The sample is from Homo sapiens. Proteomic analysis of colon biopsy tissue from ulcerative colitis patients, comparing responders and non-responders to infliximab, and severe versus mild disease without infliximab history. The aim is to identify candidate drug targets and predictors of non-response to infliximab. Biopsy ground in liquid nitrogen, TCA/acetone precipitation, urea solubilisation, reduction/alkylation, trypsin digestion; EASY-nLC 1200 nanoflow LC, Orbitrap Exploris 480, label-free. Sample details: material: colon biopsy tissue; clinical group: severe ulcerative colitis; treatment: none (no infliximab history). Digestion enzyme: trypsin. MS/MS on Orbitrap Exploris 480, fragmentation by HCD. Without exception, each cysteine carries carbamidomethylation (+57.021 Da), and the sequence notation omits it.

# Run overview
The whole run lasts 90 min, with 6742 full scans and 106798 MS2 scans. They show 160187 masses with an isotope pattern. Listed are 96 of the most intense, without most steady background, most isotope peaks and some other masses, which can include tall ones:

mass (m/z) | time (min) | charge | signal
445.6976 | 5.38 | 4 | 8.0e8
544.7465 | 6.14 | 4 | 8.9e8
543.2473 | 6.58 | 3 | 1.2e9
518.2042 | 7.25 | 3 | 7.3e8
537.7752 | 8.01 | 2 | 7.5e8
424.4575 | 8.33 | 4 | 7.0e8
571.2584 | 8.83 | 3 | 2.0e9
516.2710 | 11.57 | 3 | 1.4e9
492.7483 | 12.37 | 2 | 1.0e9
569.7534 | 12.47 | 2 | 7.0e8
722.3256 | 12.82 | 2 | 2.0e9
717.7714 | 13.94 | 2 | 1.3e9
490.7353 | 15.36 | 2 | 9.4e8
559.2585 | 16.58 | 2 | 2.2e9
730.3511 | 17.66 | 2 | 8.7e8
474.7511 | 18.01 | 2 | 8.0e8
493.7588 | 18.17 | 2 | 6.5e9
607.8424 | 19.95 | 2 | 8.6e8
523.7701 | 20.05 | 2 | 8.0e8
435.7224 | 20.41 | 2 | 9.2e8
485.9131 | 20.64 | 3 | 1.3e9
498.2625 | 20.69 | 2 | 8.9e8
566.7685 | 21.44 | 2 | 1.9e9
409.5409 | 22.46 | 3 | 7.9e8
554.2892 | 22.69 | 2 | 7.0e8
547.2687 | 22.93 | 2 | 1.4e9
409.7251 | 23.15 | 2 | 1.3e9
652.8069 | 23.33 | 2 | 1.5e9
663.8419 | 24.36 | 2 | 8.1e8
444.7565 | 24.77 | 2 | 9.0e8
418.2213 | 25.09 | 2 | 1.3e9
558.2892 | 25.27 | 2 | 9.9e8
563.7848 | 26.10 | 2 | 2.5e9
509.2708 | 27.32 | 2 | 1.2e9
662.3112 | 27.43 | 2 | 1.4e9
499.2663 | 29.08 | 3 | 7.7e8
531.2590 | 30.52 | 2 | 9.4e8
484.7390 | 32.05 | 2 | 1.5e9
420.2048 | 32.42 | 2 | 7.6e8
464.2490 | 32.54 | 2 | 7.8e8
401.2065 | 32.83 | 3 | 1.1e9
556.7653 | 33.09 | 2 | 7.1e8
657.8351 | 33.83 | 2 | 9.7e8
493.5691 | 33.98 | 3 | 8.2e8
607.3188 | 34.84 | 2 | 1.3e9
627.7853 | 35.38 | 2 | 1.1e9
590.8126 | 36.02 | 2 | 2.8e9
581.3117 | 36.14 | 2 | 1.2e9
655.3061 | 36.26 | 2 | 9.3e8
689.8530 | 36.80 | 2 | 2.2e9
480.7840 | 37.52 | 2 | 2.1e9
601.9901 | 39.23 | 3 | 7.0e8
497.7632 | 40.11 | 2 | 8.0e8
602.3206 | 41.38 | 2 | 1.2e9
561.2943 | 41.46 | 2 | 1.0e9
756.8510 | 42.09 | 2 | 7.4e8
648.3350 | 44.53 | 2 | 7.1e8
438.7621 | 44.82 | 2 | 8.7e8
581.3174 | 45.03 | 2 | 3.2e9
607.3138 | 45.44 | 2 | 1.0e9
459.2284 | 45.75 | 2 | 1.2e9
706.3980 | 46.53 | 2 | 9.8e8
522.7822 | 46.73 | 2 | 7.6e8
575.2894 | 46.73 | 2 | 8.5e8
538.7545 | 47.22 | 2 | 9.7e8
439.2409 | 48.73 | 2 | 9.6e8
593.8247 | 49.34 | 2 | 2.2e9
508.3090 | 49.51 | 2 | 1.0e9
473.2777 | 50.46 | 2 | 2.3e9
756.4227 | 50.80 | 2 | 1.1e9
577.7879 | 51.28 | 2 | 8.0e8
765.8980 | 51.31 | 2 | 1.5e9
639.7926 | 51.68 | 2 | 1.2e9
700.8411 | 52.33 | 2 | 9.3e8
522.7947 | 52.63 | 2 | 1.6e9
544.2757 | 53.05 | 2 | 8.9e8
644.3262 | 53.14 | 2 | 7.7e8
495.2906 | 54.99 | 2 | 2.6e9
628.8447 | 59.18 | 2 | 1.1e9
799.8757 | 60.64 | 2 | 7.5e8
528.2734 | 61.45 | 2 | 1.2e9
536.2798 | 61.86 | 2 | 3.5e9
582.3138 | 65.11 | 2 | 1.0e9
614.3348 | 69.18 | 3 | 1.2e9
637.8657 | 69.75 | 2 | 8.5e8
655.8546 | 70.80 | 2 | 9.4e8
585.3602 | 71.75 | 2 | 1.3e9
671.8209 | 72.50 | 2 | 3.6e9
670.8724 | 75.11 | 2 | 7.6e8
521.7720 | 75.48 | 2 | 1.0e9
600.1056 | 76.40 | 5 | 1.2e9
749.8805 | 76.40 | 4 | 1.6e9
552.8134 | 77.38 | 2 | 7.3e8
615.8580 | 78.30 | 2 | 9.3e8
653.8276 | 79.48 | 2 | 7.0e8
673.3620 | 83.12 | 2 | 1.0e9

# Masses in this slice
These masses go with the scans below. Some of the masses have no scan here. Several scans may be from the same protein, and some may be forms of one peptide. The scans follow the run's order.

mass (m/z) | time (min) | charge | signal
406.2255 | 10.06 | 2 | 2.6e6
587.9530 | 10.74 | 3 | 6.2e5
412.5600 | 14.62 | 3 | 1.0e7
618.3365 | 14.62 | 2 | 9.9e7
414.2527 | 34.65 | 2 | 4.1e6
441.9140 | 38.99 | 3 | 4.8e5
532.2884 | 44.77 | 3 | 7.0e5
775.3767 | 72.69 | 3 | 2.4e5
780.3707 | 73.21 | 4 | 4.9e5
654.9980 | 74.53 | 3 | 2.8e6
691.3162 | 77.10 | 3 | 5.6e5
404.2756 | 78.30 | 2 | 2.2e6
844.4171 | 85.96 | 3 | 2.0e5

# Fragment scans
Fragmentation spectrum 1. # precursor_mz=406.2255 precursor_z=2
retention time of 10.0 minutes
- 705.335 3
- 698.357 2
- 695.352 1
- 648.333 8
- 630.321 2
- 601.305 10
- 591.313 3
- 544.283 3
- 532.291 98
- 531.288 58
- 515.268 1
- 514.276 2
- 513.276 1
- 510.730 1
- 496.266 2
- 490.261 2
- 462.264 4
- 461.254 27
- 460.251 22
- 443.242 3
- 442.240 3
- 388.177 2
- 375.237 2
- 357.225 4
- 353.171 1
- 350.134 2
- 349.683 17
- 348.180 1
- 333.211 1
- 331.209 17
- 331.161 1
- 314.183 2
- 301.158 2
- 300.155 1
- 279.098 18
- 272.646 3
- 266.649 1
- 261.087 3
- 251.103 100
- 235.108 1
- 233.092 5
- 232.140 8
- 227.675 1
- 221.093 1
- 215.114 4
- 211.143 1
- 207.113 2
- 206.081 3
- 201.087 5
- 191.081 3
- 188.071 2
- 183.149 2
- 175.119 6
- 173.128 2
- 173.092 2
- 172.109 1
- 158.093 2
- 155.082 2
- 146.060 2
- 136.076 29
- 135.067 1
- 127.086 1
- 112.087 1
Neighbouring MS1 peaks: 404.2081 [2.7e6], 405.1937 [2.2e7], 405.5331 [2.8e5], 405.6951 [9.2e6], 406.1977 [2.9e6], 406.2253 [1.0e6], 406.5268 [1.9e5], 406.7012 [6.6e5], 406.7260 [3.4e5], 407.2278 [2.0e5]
Likeliest peptide: LPGPSGAGR [0.90]
Peak assignments: {"y8^2+": 349.683, "y7": 601.305, "y2": 232.140, "y1": 175.119, "y2-17": 215.114, "y6": 544.283, "y6^2+": 272.646, "y8": 698.357, "a2": 183.149, "y1-17": 158.093, "y7^2+": 301.158, "b2": 211.143, "imm R-17": 112.087}
Another precursor seems to contribute: DYAEVGR (2+), giving b2 279.098, y3 331.209, b3 350.134, y4 460.251, y5 531.288

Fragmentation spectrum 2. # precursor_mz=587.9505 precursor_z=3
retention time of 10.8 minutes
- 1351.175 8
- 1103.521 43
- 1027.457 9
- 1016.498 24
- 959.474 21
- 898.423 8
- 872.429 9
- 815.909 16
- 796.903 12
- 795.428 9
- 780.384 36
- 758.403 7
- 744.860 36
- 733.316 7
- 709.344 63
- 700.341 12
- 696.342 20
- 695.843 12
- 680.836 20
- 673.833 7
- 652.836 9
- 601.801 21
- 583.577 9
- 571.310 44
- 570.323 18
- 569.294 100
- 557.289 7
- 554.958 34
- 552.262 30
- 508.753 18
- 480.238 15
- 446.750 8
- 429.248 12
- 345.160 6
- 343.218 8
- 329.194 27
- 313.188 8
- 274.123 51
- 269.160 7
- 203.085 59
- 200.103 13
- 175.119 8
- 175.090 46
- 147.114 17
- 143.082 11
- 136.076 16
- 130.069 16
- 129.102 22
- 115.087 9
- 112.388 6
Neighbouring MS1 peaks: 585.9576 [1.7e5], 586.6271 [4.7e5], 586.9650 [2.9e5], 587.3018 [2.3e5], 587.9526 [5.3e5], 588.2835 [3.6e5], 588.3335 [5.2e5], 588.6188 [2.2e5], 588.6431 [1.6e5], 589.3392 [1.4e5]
Likeliest peptide: MAAAGGTVSGPSSACKPGR [0.99]
Peak assignments: {"y15^2+": 709.344, "b2": 203.085, "b3": 274.123, "a2": 175.090, "y11": 1103.521, "y16^2+": 744.860, "y17^2+": 780.384, "y11^2+": 552.262, "y3": 329.194, "y10": 1016.498, "y9": 959.474, "y12^2+": 601.801, "y14^2+": 680.836, "y10^2+": 508.753, "y18^2+": 815.909, "y9^2+": 480.238, "internal-AAG": 200.103, "y15-18^2+": 700.341, "internal-AA": 143.082, "internal-AA-28": 115.087, "y1": 175.119, "b4": 345.160}

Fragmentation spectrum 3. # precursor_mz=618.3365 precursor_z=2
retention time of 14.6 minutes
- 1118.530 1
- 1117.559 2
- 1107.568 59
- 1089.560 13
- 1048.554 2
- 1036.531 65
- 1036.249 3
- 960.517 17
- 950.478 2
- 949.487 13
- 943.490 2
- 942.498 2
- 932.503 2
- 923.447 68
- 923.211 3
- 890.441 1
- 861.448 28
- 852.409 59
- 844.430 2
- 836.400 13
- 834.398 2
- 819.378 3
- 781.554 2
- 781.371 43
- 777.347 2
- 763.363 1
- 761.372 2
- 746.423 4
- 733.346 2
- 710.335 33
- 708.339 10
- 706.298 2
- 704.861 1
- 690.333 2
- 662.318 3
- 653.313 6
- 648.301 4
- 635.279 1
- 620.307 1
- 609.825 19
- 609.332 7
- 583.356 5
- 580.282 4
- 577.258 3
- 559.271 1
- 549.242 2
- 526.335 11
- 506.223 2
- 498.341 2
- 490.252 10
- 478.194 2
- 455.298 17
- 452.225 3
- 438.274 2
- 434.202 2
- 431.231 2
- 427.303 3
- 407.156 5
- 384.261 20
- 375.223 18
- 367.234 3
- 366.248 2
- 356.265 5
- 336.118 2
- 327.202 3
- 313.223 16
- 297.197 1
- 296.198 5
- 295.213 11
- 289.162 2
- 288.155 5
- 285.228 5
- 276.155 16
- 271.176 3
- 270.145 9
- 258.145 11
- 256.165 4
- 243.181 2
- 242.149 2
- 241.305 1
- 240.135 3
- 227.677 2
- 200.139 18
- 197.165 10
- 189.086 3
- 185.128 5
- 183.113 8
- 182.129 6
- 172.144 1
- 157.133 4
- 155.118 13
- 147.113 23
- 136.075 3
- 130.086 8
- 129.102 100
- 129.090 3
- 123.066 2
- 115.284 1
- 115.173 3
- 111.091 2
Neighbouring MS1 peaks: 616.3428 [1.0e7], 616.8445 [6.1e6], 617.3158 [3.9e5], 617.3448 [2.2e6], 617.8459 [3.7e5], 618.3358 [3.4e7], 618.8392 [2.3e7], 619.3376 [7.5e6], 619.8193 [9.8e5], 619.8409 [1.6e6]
Likeliest peptide: KALAAAGYDVEK [0.99]
Peak assignments: {"y1-18": 129.102, "y9": 923.447, "y10": 1036.531, "y8": 852.409, "y11": 1107.568, "y7": 781.371, "y6": 710.335, "b9": 861.448, "y1": 147.113, "b4": 384.261, "p-17^2+": 609.825, "y3": 375.223, "b2": 200.139, "b5": 455.298, "b10": 960.517, "y2": 276.155, "b3": 313.223, "b11": 1089.560, "y2-18": 258.145, "b3-18": 295.213, "b6": 526.335, "y4": 490.252, "y1-17": 130.086, "b2-17": 183.113, "p-18^2+": 609.332, "y5": 653.313, "b2-18": 182.129, "a3": 285.228, "b3-17": 296.198, "internal-AL": 185.128, "internal-AGYD": 407.156, "b7": 583.356, "a4": 356.265, "internal-ALA": 256.165, "b8": 746.423, "internal-AL-28": 157.133, "imm Y": 136.075, "a5": 427.303, "b4-17": 367.234, "internal-ALAA": 327.202, "b4-18": 366.248, "b5-17": 438.274, "internal-GYD": 336.118, "b9^2+": 431.231, "b10-17": 943.490, "b10-18": 942.498, "a6": 498.341, "y8-18": 834.398, "a2": 172.144, "y7-18": 763.363}

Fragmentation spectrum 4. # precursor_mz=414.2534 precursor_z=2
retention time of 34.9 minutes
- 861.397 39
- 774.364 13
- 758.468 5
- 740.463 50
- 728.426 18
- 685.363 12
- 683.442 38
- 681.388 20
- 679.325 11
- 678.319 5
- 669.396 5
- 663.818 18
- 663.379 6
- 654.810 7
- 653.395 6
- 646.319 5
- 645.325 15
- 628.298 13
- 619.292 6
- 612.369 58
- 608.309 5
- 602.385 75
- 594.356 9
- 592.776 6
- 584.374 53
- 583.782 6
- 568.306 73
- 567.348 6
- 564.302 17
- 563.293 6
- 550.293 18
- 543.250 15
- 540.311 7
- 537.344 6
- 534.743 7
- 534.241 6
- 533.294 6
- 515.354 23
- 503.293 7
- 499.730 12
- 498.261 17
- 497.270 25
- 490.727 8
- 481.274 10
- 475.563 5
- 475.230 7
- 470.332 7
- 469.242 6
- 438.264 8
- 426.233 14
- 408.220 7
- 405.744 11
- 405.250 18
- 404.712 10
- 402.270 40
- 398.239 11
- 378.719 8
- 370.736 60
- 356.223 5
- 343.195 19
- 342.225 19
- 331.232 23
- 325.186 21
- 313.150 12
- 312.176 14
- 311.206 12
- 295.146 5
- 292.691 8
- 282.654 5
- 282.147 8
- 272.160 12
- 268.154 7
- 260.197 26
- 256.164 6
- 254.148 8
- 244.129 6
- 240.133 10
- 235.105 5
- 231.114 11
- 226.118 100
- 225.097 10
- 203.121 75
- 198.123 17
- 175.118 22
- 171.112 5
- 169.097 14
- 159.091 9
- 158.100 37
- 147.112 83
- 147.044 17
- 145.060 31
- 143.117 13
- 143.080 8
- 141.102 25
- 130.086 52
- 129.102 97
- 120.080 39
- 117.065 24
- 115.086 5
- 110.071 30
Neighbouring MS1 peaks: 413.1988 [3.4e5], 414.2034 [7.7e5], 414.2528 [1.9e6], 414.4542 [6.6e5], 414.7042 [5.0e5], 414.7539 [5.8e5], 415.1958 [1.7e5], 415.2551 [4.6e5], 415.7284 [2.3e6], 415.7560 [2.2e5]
Likeliest peptide: SGVS(-h2o)LAALK [0.90]
Peak assignments: {"b3-18": 226.118, "y1-18": 129.102, "y1": 147.112, "b7": 568.306, "y8^2+": 370.736, "y6": 584.374, "y1-17": 130.086, "y8": 740.463, "y4": 402.270, "y7": 683.442, "b2": 145.060, "y2": 260.197, "internal-VS(-h2o)-28": 141.102, "b6": 497.270, "a2": 117.065, "y5": 515.354, "y3": 331.232, "internal-S(-h2o)LAA": 325.186, "b8": 681.388, "y7^2+": 342.225, "b7-18": 550.293, "p-18^2+": 405.250, "internal-VS(-h2o)": 169.097, "b5": 426.233, "b4": 313.150, "a5": 398.239, "internal-AA": 143.080, "internal-S(-h2o)LA": 254.148, "y6^2+": 292.691, "b5-18": 408.220, "a7": 540.311, "b8-18": 663.379, "internal-LAA": 256.164, "a8": 653.395, "b3": 244.129, "y6-17": 567.348, "internal-AA-28": 115.086}

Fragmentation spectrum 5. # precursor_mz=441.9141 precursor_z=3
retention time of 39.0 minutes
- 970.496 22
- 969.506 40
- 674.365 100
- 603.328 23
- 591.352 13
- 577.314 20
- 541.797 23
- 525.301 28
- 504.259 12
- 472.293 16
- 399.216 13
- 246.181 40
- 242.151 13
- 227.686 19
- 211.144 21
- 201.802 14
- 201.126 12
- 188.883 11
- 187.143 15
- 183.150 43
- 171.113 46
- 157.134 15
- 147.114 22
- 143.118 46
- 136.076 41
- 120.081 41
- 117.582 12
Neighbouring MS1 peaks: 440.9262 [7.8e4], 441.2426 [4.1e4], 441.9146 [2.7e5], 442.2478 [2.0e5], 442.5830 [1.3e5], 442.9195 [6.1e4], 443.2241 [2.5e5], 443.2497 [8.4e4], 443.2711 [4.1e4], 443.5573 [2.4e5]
Likeliest peptide: VAALGSDLHVDVK [0.90]
Peak assignments: {"a2": 143.118, "b2": 171.113, "y2": 246.181, "y9": 969.506, "y10^2+": 541.797, "y1": 147.114, "y11^2+": 577.314, "b3": 242.151}

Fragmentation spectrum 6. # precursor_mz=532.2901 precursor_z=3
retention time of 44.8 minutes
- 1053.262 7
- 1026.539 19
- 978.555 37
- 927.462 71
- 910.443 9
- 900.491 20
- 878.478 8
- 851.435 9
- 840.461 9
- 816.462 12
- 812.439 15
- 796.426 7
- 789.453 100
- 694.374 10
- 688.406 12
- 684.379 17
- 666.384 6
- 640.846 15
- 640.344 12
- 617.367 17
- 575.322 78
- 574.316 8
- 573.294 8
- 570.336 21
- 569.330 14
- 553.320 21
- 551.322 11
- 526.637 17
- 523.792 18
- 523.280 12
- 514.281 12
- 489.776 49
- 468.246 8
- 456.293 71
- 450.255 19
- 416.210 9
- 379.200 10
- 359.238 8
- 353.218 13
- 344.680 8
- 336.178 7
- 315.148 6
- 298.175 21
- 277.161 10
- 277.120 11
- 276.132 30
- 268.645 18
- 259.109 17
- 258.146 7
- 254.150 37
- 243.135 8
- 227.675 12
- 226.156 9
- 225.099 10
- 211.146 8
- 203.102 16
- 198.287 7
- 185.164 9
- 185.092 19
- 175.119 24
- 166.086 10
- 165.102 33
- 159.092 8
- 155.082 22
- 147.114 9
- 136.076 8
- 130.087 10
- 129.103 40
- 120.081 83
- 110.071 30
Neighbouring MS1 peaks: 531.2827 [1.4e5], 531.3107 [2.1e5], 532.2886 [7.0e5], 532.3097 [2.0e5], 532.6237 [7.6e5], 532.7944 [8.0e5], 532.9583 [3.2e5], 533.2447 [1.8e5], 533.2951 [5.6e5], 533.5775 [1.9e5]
Likeliest peptide: TTLPGVVN(deam)GANNPAIR [0.99]
Peak assignments: {"y9": 927.462, "y4": 456.293, "internal-PGV": 254.150, "y1": 175.119, "b3-18": 298.175, "y5": 570.336, "b2-18": 185.092, "y10": 1026.539, "y6": 684.379, "b2": 203.102, "y13^2+ isotope": 640.846, "y8": 812.439, "b6": 569.330, "internal-PGVV": 353.218, "y13^2+": 640.344, "b6-18": 551.322, "y5-17^2+": 277.161, "y9-17": 910.443, "y3": 359.238, "internal-PGVVN(deam)": 468.246}

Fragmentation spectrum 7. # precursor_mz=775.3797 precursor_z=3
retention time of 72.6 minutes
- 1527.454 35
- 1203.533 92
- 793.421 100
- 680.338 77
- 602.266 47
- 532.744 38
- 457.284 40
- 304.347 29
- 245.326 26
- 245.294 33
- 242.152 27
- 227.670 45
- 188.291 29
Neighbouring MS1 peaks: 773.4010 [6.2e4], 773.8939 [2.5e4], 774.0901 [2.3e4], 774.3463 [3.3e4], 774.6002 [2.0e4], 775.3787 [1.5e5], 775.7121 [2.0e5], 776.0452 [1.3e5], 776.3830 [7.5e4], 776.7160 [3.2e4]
Likeliest peptide: GHSEVVAILQSPGDWMCPVNK [0.60] / other [0.40]
Peak assignments: {"b8": 793.421, "y10": 1203.533, "b7": 680.338, "y10^2+": 602.266, "y4": 457.284, "internal-LQ": 242.152}

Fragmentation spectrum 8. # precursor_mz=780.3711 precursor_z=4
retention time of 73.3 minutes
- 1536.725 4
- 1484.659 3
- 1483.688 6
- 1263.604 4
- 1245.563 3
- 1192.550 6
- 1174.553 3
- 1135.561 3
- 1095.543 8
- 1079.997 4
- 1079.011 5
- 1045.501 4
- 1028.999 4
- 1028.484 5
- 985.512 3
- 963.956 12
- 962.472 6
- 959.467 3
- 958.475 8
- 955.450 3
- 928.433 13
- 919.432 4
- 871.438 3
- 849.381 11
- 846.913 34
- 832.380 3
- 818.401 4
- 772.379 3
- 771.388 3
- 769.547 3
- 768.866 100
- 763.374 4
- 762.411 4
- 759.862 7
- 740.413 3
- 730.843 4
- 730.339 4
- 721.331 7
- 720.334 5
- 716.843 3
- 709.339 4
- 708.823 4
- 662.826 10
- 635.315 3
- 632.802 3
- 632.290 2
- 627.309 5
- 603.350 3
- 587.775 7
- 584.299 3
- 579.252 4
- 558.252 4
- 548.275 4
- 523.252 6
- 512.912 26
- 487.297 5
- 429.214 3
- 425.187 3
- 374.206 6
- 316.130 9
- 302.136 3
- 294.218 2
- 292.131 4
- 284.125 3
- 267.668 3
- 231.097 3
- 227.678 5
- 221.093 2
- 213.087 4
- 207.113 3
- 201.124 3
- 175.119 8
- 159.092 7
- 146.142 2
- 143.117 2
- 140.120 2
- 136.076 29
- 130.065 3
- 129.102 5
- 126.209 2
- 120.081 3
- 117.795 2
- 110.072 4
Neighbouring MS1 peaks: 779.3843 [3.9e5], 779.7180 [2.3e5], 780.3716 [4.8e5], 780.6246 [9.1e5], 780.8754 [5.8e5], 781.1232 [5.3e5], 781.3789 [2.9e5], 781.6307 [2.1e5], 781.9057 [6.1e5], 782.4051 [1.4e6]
Likeliest peptide: WELEYQLTEAYGVPDASAHSMHTVLDR [0.99]
Peak assignments: {"y14^2+": 768.866, "y16^2+": 846.913, "imm Y": 136.076, "y14^3+": 512.912, "y17^2+": 928.433, "y18^2+": 963.956, "b6": 849.381, "y12^2+": 662.826, "b2": 316.130, "y1": 175.119, "y8": 958.475, "y9": 1095.543, "y14-18^2+": 759.862, "imm W": 159.092, "b5": 721.331, "b12": 1483.688, "b7": 962.472, "b9": 1192.550, "y11^2+": 627.309, "y13^2+": 720.334, "y19^2+": 1028.484, "y20^2+": 1079.011, "y15^2+": 818.401, "y9^2+": 548.275, "b10": 1263.604, "b4": 558.252, "internal-PDASAH": 579.252, "imm H": 110.072, "internal-YQ": 292.131, "b8-18": 1045.501, "internal-PD": 213.087, "y14": 1536.725, "y17-18^2+": 919.432, "y6": 740.413, "y7": 871.438, "y21^2+": 1135.561, "internal-TEA": 302.136, "b9-18": 1174.553, "b10-18": 1245.563, "y18-17^2+": 955.450, "y5": 603.350, "b3": 429.214, "internal-TE": 231.097, "internal-TV": 201.124, "internal-PDA": 284.125, "internal-YG": 221.093}

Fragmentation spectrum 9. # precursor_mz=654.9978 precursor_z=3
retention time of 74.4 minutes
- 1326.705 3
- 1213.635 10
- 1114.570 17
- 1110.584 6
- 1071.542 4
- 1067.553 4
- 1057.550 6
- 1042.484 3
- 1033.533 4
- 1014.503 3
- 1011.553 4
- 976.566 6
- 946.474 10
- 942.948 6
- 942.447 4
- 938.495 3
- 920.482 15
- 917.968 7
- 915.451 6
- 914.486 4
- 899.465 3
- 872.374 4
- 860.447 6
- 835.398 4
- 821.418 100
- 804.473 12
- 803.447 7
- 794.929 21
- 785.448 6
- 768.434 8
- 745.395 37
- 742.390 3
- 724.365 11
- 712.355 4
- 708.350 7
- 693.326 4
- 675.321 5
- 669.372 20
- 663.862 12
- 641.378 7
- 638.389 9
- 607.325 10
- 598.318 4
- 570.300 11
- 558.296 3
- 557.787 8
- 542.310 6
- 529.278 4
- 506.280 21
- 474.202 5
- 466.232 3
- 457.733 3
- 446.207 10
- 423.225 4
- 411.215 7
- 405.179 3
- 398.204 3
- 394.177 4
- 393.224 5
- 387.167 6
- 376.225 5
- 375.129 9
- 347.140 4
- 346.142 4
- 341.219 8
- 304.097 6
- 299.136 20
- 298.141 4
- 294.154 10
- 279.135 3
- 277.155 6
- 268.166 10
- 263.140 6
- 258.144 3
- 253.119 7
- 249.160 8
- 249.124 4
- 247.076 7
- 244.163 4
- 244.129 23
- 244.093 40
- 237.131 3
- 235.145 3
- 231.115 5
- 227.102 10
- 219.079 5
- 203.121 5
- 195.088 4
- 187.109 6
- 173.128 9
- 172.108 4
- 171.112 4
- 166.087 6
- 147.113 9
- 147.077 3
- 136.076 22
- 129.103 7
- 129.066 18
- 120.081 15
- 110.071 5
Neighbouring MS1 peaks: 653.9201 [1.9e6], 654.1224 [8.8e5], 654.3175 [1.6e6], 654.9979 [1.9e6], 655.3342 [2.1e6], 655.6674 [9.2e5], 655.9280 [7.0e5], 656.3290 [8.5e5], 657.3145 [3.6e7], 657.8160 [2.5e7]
Likeliest peptide: AGDMVYIVGHVPPGFFEK [0.99]
Peak assignments: {"y7": 821.418, "b3": 244.093, "y13^2+": 745.395, "imm Y": 136.076, "y14^2+": 794.929, "b2": 129.066, "y10": 1114.570, "imm F": 120.081, "y8": 920.482, "y12^2+": 663.862, "y4": 570.300, "y6": 724.365, "y11^2+": 607.325, "y11": 1213.635, "internal-VGH": 294.154, "y17^2+": 946.474, "a5": 446.207, "b4": 375.129, "y1": 147.113, "internal-YI-28": 249.160, "y10^2+": 557.787, "internal-DM": 247.076, "y7^2+": 411.215, "y16^2+": 917.968, "y1-18": 129.103, "internal-YI": 277.155, "internal-VY": 263.140, "y9": 1057.550, "y15^2+": 860.447, "internal-GDM": 304.097, "internal-DM-28": 219.079, "imm H": 110.071, "internal-MV-28": 203.121, "b5": 474.202, "internal-VGHV": 393.224, "internal-VYI": 376.225, "internal-MV": 231.115, "y3": 423.225, "internal-GH": 195.088, "a4": 347.140, "internal-DMV": 346.142, "y9^2+": 529.278, "y11-18^2+": 598.318, "internal-MVY": 394.177, "y2-18": 258.144, "y12": 1326.705, "internal-VY-28": 235.145}

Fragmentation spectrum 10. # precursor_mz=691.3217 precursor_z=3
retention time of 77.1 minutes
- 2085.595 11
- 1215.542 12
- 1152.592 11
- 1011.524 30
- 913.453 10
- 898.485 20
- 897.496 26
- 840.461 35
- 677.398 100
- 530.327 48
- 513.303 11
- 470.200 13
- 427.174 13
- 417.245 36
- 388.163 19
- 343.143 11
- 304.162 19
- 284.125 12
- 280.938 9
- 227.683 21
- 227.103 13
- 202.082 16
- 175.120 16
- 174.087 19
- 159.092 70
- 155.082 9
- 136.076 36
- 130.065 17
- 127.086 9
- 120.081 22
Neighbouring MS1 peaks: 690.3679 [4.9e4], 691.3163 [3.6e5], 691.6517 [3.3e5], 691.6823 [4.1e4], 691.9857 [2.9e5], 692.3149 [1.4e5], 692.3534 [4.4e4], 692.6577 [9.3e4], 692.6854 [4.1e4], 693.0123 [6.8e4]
Likeliest peptide: no reliable match

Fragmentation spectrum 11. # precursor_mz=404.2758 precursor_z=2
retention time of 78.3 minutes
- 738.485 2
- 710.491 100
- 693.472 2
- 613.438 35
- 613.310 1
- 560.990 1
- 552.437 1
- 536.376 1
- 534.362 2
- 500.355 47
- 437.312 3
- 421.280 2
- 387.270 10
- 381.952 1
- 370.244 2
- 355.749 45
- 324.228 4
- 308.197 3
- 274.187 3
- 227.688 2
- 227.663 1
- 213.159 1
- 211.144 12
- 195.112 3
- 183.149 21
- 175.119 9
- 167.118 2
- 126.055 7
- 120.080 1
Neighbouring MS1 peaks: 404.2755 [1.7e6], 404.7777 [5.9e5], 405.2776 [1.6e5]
Likeliest peptide: PLILPVR [0.35] / other [0.65]
Peak assignments: {"y6": 710.491, "y6^2+": 355.749, "a2": 183.149, "b2": 211.144, "y1": 175.119, "b3": 324.228, "y2": 274.187, "b4": 437.312, "y6-17": 693.472, "b5": 534.362}

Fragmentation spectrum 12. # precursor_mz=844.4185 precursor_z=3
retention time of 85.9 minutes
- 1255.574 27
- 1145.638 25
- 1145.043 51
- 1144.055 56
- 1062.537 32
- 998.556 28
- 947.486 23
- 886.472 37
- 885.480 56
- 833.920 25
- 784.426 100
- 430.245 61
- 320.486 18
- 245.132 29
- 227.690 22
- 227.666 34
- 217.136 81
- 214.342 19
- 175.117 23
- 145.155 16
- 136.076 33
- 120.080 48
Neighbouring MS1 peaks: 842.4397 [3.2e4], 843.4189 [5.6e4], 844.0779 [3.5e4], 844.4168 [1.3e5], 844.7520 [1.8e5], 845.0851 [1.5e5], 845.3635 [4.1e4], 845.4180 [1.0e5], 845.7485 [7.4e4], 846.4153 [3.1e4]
Likeliest peptide: not identified

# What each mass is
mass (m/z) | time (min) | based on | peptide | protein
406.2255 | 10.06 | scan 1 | LPGPSGAGR | SMPDL3B
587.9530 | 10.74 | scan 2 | MAAAGGTVSGPSSACKPGR | HECTD1
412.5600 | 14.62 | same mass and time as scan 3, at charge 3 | KALAAAGYDVEK | H1-4 (or a close relative)
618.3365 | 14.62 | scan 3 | KALAAAGYDVEK | H1-4 (or a close relative)
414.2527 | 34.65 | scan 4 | SGVS(-h2o)LAALK | H1-4 (or a close relative)
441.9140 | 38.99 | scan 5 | VAALGSDLHVDVK | BTN3A1
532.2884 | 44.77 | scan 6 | TTLPGVVN(deam)GANNPAIR | SMPDL3B
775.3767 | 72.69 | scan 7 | GHSEVVAILQSPGDWMCPVNK (uncertain) | HECTD1, if the peptide is right
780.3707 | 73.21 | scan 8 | WELEYQLTEAYGVPDASAHSMHTVLDR | SMPDL3B
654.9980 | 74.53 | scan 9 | AGDMVYIVGHVPPGFFEK | SMPDL3B
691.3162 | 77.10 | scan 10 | no label | -
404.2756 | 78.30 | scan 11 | PLILPVR (only a guess) | -
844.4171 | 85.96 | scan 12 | no label | -

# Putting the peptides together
- Scans 1, 6, 8 and 9: 4 peptides of Acid sphingomyelinase-like phosphodiesterase 3b (SMPDL3B, Q92485). These scans cover residues 180-188, 227-244, 308-323 and 355-381 of its 455 residues.
- Scans 3 and 4: 2 peptides of Histone H1.4 (H1-4, P10412). These scans cover residues 55-75 of its 219 residues. Each could also come from a close relative.